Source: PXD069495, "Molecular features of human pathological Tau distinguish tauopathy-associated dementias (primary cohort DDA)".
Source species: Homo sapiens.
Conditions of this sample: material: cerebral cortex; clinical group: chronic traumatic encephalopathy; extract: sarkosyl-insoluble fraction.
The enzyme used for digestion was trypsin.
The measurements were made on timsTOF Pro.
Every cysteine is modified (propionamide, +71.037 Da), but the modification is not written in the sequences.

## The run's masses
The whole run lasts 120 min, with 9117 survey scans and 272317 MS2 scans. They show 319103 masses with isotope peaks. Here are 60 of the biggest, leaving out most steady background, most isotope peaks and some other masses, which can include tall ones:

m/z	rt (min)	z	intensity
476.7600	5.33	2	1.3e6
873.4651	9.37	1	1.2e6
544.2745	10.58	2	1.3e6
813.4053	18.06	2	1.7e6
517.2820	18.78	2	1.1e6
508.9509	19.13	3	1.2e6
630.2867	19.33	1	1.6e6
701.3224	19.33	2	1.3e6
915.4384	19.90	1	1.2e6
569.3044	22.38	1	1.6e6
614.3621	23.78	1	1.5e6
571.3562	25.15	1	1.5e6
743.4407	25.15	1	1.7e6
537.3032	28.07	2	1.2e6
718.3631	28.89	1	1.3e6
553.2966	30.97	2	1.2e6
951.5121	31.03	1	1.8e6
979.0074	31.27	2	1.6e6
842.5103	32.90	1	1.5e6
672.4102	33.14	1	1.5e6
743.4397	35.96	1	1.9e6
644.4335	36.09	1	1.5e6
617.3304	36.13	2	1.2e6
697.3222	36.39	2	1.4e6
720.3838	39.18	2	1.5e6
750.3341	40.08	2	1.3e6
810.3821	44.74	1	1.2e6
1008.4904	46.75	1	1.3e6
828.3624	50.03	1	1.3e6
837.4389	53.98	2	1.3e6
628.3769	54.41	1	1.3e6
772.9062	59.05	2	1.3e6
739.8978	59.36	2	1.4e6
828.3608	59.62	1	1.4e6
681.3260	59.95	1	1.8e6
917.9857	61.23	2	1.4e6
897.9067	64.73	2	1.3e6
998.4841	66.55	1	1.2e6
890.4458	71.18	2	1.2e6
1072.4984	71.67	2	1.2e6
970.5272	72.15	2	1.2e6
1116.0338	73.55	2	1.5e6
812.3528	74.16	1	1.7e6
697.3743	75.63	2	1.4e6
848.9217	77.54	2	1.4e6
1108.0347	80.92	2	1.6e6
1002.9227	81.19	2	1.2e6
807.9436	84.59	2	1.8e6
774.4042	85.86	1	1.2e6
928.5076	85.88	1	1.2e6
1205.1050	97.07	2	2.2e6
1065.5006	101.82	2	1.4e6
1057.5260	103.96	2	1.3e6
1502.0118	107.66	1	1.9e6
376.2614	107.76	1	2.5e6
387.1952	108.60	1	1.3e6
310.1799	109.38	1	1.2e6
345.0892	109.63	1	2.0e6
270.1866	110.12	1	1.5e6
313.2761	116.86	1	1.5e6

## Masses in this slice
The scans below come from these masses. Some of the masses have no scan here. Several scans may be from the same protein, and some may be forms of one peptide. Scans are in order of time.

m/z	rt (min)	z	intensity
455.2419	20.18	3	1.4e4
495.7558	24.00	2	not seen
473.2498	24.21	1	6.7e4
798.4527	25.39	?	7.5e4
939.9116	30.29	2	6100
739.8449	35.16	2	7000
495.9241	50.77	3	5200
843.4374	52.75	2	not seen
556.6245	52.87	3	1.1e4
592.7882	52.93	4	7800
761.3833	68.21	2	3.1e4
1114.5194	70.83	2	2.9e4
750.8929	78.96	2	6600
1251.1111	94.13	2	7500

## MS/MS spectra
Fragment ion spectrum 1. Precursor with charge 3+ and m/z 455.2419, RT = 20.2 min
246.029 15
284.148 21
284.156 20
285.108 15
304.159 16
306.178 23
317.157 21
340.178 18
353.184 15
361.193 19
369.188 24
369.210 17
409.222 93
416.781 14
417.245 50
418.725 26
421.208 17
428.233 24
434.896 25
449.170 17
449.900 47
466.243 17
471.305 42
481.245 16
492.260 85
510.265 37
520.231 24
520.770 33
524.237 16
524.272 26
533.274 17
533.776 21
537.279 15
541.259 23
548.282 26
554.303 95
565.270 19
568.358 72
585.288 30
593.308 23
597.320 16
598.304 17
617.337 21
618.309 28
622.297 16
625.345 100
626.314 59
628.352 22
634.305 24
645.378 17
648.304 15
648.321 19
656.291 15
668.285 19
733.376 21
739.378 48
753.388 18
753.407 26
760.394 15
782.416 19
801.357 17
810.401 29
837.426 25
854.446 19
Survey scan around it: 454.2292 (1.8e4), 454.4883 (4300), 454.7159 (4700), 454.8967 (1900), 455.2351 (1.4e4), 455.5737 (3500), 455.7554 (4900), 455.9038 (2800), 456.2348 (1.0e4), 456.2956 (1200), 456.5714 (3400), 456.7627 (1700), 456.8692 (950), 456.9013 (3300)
Sequence: QGLQT(-h2o)TQAHLER 75% / QGLQTT(-h2o)QAHLER 15%
Protein: GTPase-activating protein and VPS9 domain-containing protein 1 (GAPVD1, Q14C86)
Explained peaks, taking the likeliest candidate: y5 at 625.345, y4 at 554.303, b4-18 at 409.222, b5-18 at 492.260, y3 at 417.245, b7 at 739.378, b5 at 510.265, b8 at 810.401, y6 at 753.407, y9-18^2+ at 524.272, y7-18^2+ at 418.725, y7-17 at 837.426, b6-18 at 593.308, y9^2+ M+1 at 533.776, y7 at 854.446, a8 at 782.416, y9^2+ at 533.274, y2 at 304.159, y4-17 at 537.279

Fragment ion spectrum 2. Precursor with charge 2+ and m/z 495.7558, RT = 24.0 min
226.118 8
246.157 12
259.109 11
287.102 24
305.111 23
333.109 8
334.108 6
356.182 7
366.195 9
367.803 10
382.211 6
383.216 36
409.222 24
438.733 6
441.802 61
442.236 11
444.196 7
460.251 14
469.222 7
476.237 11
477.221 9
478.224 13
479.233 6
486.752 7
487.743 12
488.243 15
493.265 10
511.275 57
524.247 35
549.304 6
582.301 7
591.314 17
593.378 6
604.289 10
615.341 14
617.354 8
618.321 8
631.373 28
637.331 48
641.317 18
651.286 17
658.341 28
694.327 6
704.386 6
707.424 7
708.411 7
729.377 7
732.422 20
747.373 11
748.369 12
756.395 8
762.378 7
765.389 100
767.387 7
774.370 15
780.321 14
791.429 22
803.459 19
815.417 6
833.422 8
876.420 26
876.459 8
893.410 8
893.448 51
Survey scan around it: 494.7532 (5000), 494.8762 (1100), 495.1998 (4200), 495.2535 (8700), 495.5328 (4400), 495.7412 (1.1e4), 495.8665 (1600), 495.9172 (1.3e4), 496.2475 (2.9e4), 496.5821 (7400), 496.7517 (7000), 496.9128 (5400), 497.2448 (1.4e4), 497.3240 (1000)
Sequence: PQQIDYAR 99%
Protein: Far upstream element-binding protein 1 (FUBP1, Q96AE4)
Explained peaks: y6 at 765.389, y7 at 893.448, y5 at 637.331, y4 at 524.247, y7-17 at 876.420, y3 at 409.222, y6-17 at 748.369, y2 at 246.157, y6-18 at 747.373, b2 at 226.118, precursor-18^2+ at 486.752

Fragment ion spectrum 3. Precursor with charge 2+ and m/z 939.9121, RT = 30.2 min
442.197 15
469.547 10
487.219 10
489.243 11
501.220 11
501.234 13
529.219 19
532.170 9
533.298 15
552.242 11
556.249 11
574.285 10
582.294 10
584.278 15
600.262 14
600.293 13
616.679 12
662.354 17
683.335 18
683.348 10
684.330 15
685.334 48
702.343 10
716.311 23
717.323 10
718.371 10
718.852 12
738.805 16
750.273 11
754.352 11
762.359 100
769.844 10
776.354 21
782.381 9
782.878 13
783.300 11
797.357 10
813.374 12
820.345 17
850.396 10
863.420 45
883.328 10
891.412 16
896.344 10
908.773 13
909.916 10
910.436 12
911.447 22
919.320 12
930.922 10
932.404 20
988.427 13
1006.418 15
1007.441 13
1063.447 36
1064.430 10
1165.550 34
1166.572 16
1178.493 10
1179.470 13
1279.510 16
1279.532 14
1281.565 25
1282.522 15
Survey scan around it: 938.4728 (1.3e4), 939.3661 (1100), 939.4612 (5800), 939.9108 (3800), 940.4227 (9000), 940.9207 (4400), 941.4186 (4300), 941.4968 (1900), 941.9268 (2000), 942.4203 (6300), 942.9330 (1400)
Sequence: VGESNLTN(deam)GDEPTQCSR 98%
Protein: MMS19 nucleotide excision repair protein homolog (MMS19, Q96T76)
Explained peaks: y6 at 762.359, y9 at 1063.447, b7-18 at 683.335, y7 at 891.412, b7-17 at 684.330, y8 at 1006.418, y11 at 1279.532, b6 at 600.293, b10 at 988.427, y14^2+ at 797.357, b6-18 at 582.294, b5 at 487.219, y10 at 1178.493, precursor-18^2+ at 930.922

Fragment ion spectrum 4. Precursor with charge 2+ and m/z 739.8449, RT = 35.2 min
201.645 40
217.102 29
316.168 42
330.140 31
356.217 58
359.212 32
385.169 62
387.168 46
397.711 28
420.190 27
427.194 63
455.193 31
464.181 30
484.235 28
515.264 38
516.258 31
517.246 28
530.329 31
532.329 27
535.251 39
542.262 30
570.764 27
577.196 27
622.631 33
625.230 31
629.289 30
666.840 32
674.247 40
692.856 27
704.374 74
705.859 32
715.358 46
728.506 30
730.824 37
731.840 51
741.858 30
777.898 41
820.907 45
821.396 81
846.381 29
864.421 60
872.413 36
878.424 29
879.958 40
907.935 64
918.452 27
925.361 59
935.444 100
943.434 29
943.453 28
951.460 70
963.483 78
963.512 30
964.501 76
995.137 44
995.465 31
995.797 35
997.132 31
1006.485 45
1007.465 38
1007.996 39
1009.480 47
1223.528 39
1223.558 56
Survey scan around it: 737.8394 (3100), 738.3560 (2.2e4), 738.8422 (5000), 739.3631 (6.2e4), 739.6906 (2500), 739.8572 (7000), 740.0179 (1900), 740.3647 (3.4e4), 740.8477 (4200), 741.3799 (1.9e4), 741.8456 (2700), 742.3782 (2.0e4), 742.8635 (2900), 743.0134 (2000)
Sequence: AGQSEAGCCLLER 90%
Protein: Kelch-like protein 26 (KLHL26, Q53HC5)
Explained peaks: y7 at 935.444, y5 at 704.374, y8 at 1006.485, b5-18 at 455.193, y4 at 530.329, y6 at 878.424

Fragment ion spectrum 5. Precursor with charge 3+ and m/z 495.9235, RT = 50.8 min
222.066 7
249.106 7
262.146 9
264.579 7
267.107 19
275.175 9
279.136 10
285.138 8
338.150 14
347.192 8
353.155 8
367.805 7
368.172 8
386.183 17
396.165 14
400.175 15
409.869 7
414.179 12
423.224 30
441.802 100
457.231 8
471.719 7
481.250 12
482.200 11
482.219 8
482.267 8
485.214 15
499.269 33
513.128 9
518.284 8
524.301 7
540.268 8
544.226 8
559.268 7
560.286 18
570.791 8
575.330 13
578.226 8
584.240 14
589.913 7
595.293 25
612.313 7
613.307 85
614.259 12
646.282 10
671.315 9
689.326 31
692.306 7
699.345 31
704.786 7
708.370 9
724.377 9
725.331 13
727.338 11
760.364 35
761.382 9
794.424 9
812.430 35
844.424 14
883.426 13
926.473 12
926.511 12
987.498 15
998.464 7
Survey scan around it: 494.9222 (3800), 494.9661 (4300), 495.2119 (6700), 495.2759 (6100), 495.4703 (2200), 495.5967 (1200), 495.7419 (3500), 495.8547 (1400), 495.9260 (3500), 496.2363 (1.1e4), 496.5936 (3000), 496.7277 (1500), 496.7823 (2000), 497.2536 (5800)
Sequence: HTFLNIAEHFEK 99%
Protein: Exocyst complex component 2 (EXOC2, Q96KP1)
Explained peaks: b5 at 613.307, y6 at 760.364, b4 at 499.269, y5 at 689.326, y3 at 423.224, y4 at 560.286, b3 at 386.183, y8 at 987.498, int AEHF at 485.214, int EHF-18 at 396.165, int EHF at 414.179, b8 at 926.473, y5-18 at 671.315, b3-18 at 368.172

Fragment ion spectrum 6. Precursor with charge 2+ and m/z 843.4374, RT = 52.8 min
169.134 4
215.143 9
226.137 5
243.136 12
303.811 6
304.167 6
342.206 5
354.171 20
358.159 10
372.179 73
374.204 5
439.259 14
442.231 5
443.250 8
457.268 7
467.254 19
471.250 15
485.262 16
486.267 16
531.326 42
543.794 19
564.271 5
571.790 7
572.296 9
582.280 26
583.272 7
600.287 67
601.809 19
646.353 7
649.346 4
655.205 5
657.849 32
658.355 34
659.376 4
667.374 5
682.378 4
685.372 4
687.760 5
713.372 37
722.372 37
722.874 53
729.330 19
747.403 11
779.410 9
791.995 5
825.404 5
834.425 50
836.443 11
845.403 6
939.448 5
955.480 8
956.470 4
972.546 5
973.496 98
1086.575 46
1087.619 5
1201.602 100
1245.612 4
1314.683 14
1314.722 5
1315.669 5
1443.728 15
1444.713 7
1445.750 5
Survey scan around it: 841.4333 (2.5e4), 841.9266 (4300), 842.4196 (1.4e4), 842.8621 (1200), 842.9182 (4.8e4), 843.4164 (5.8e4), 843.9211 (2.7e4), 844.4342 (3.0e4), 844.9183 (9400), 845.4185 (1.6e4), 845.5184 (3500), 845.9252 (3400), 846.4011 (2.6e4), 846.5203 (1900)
Sequence: EIEIDIEPTDKVER 98%
Protein: Ubiquitin-like protein NEDD8 (NEDD8, Q15843)
Explained peaks: y10 at 1201.602, y8 at 973.496, b3 at 372.179, b5 at 600.287, y12^2+ M+1 at 722.874, precursor-18^2+ at 834.425, y9 at 1086.575, y4 at 531.326, y12^2+ at 722.372, b6 at 713.372, y11^2+ M+1 at 658.355, y11^2+ at 657.849, b5-18 at 582.280, b3-18 at 354.171, b4-18 at 467.254, y9^2+ at 543.794, b4 at 485.262, y12 at 1443.728, y11 at 1314.683, b2 at 243.136, y6 at 747.403, int EID at 358.159, a2 at 215.143, a5 at 572.296, y8-18 at 955.480, a4 at 457.268, y5 at 646.353, y2 at 304.167, int PTDK at 442.231, b8 at 939.448, y11-17^2+ at 649.346, y8-17 at 956.470

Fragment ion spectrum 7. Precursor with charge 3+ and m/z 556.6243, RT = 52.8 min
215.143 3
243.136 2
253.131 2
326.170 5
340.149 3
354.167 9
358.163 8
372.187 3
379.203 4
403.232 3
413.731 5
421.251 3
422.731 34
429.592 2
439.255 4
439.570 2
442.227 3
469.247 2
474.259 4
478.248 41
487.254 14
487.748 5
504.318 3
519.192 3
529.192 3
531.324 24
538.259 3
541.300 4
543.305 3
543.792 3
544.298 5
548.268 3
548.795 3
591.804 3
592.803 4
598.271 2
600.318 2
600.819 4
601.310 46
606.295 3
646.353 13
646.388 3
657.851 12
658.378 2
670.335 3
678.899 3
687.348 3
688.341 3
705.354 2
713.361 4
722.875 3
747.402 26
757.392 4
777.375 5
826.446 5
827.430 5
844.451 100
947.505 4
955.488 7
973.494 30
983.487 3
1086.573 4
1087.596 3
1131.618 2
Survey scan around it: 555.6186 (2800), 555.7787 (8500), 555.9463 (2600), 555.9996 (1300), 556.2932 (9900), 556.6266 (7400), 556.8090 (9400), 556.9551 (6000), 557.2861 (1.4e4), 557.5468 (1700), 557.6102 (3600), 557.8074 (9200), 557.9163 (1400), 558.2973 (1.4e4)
Relative to scan 6, this peptide measures about 18.01 Da lighter. The peaks in common include scan 6's b2, y4, y5, y6, y8, y9, y9^2+ and y11^2+. Shifted by that mass, divided by the ion's charge: that scan's b3 to 354.167, y12^2+ to 713.361.
Sequence: EIE(-h2o)IDIEPTDKVER 85%
Protein: Ubiquitin-like protein NEDD8 (NEDD8, Q15843)
Explained peaks: y7 at 844.451, y10^2+ at 601.310, y8-18^2+ at 478.248, y7^2+ at 422.731, y8 at 973.494, y6 at 747.402, y4 at 531.324, y8^2+ at 487.254, y5 at 646.353, y11^2+ at 657.851, b3 at 354.167, int DIE at 358.163, y8-18 at 955.488, y7-17 at 827.430, a3 at 326.170, y7-18^2+ at 413.731, y7-18 at 826.446, y10-17^2+ at 592.803, y9 at 1086.573, y12^2+ at 713.361, int PTDKV at 541.300, y3 at 403.232, y9^2+ at 543.792, int PTDK at 442.227, a2 at 215.143, int E(-h2o)ID at 340.149, b2 at 243.136

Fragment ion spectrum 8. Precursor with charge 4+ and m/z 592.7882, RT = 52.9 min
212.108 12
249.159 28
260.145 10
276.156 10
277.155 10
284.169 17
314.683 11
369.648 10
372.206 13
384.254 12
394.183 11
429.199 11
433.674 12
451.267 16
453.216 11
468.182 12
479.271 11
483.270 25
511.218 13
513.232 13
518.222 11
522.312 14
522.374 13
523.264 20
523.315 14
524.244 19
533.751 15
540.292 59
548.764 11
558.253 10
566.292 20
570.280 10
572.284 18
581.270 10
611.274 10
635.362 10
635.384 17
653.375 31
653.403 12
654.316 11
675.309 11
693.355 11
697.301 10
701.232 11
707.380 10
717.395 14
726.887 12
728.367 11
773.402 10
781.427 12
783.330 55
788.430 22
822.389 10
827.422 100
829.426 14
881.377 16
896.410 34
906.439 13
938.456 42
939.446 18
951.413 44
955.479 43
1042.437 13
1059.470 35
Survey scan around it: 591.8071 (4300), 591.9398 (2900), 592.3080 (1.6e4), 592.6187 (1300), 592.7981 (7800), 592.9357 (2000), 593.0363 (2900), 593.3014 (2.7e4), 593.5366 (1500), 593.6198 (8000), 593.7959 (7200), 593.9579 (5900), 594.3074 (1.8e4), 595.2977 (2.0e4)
Sequence: YLSDLHASGDPAWQCIGAQHK 90%
Protein: Exocyst complex component 2 (EXOC2, Q96KP1)
Explained peaks: y7 at 827.422, y5 at 540.292, y8 at 955.479, y8-17 at 938.456, b10 at 1059.470, y6 at 653.375, a2 at 249.159, y4 at 483.270, y5-17 at 523.264, y2 at 284.169, int GAQH at 394.183, b2 at 277.155

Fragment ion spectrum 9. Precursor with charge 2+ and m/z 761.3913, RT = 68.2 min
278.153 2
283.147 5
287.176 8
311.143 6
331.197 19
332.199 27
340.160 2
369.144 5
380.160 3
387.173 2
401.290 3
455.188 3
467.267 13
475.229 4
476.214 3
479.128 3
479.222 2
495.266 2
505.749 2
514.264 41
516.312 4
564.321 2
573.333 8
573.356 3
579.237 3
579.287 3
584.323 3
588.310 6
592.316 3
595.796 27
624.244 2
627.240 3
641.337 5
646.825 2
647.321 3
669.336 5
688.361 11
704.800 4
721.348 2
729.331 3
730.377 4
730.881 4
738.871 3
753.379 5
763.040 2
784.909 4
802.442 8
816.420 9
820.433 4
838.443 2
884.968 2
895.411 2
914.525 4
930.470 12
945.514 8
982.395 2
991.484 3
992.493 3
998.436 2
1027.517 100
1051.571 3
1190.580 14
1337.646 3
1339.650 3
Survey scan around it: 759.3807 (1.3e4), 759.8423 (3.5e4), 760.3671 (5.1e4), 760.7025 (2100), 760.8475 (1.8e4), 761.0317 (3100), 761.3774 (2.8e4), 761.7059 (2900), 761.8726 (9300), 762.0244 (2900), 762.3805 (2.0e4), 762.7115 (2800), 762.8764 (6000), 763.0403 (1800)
Sequence: LAFYPNQDGDILR 99%
Protein: GTPase-activating protein and VPS9 domain-containing protein 1 (GAPVD1, Q14C86)
Explained peaks: y9 at 1027.517, y9^2+ at 514.264, y10^2+ at 595.796, b3 at 332.199, y10 at 1190.580, a4 at 467.267, y8 at 930.470, y6 at 688.361, y7 at 816.420, y5 at 573.333, int FY at 311.143, y11^2+ at 669.336, int FY-28 at 283.147, y4 at 516.312, y3 at 401.290, y11 at 1337.646, int PNQDGD at 627.240, b5 at 592.316, int PNQD at 455.188, int PNQ at 340.160, y9-17^2+ at 505.749, a5 at 564.321, b4 at 495.266

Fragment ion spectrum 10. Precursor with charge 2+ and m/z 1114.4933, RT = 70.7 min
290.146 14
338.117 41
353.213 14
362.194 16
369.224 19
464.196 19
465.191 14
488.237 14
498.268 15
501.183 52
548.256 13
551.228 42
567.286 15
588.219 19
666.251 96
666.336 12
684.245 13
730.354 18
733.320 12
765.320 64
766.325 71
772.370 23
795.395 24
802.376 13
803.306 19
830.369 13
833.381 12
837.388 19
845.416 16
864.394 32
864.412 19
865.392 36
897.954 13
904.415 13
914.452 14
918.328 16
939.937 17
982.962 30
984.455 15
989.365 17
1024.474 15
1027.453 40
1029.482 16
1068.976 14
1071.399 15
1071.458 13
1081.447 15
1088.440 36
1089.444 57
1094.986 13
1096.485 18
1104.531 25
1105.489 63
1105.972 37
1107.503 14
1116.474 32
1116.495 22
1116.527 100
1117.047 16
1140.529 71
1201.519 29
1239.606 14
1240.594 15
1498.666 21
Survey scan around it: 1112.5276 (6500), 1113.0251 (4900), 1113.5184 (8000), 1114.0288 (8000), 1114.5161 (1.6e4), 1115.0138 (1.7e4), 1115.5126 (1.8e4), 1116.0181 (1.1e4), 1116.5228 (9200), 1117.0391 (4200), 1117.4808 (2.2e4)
Sequence: CYYSNTDAVIYVVDSCDR 99%
Protein: ADP-ribosylation factor-like protein 1 (ARL1, P40616)
Explained peaks: y5 at 666.251, y9 at 1140.529, y6 at 765.320, precursor-18^2+ at 1105.489, b3 at 501.183, y4 at 551.228, b2 at 338.117, y8 at 1027.453, precursor-17^2+ at 1105.972, b9 at 1088.440, y7 at 864.394, b10 at 1201.519, b6 at 803.306, b4 at 588.219, y3 at 464.196, b8 at 989.365, b7 at 918.328, b9-17 at 1071.399, y2 at 290.146, y10 at 1239.606, b5-18 at 684.245

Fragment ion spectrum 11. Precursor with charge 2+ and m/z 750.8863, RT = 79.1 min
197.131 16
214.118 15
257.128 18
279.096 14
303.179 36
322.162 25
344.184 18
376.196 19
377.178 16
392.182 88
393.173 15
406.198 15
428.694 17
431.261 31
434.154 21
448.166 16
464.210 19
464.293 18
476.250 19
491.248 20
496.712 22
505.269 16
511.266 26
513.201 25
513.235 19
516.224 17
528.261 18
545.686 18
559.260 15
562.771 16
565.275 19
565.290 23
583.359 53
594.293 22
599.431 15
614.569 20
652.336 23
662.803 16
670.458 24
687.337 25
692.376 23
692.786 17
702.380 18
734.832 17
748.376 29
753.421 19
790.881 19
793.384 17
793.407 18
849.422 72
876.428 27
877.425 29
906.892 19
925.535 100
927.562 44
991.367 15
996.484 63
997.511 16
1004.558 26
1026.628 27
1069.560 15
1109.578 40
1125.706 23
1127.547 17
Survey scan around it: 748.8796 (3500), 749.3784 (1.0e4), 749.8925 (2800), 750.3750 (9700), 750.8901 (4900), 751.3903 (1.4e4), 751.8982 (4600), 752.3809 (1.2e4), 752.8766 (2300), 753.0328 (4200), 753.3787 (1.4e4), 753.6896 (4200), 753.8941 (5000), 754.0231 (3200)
Sequence: YDLLFTNSPFQR 99%
Protein: Protein Aster-B (GRAMD1B, Q3KR37)
Explained peaks: b3 at 392.182, y7 at 849.422, y8 at 996.484, y9 at 1109.578, y2 at 303.179, y6 at 748.376, b5 at 652.336, int LFTN at 476.250, b4 at 505.269, b2 at 279.096

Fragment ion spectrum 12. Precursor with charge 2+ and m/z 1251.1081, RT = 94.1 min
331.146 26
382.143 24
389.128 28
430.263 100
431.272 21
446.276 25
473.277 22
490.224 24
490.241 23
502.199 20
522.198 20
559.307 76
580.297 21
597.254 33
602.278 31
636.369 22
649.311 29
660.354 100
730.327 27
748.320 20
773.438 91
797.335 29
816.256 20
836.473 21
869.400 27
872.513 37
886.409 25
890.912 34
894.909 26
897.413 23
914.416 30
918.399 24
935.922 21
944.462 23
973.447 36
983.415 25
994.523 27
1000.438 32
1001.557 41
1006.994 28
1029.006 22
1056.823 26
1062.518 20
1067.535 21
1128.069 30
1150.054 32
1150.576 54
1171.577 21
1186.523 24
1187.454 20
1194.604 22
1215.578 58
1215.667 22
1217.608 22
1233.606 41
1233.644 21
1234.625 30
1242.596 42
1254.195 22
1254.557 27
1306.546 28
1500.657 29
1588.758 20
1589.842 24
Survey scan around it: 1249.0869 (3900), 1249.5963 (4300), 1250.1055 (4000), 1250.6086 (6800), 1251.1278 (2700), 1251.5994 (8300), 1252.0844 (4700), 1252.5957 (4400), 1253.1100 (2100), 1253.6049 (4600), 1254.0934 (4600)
Sequence: TTCLEFFSNATDVEVLTEPVSK 90%
Protein: Thymidine kinase 2, mitochondrial (TK2, O00142)
Explained peaks: y4 at 430.263, y6 at 660.354, y7 at 773.438, y5 at 559.307, precursor-17^2+ at 1242.596, y9 at 1001.557, y8 at 872.513, y20^2+ at 1150.054, b8 at 1000.438, b13 at 1500.657, b4 at 490.241, y11 at 1215.667, b6-18 at 748.320

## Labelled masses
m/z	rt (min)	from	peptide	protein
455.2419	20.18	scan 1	QGLQT(-h2o)TQAHLER (site uncertain)	GAPVD1
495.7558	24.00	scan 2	PQQIDYAR	FUBP1
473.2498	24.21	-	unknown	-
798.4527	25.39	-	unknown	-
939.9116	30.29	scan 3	VGESNLTN(deam)GDEPTQCSR	MMS19
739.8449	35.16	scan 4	AGQSEAGCCLLER	KLHL26
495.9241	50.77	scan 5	HTFLNIAEHFEK	EXOC2
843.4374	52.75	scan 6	EIEIDIEPTDKVER	NEDD8
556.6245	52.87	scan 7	EIE(-h2o)IDIEPTDKVER	NEDD8
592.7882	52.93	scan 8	YLSDLHASGDPAWQCIGAQHK	EXOC2
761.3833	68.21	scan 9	LAFYPNQDGDILR	GAPVD1
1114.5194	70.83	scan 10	CYYSNTDAVIYVVDSCDR	ARL1
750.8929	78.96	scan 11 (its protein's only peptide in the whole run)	YDLLFTNSPFQR	GRAMD1B (rests on one peptide)
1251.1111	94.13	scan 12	TTCLEFFSNATDVEVLTEPVSK	TK2

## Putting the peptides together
- Scans 1 and 9: 2 peptides of GTPase-activating protein and VPS9 domain-containing protein 1 (GAPVD1, Q14C86). These scans cover residues 1222-1233 and 1328-1340 of its 1478 residues.
- Scans 5 and 8: 2 peptides of Exocyst complex component 2 (EXOC2, Q96KP1). These scans cover residues 359-379 and 724-735 of its 924 residues.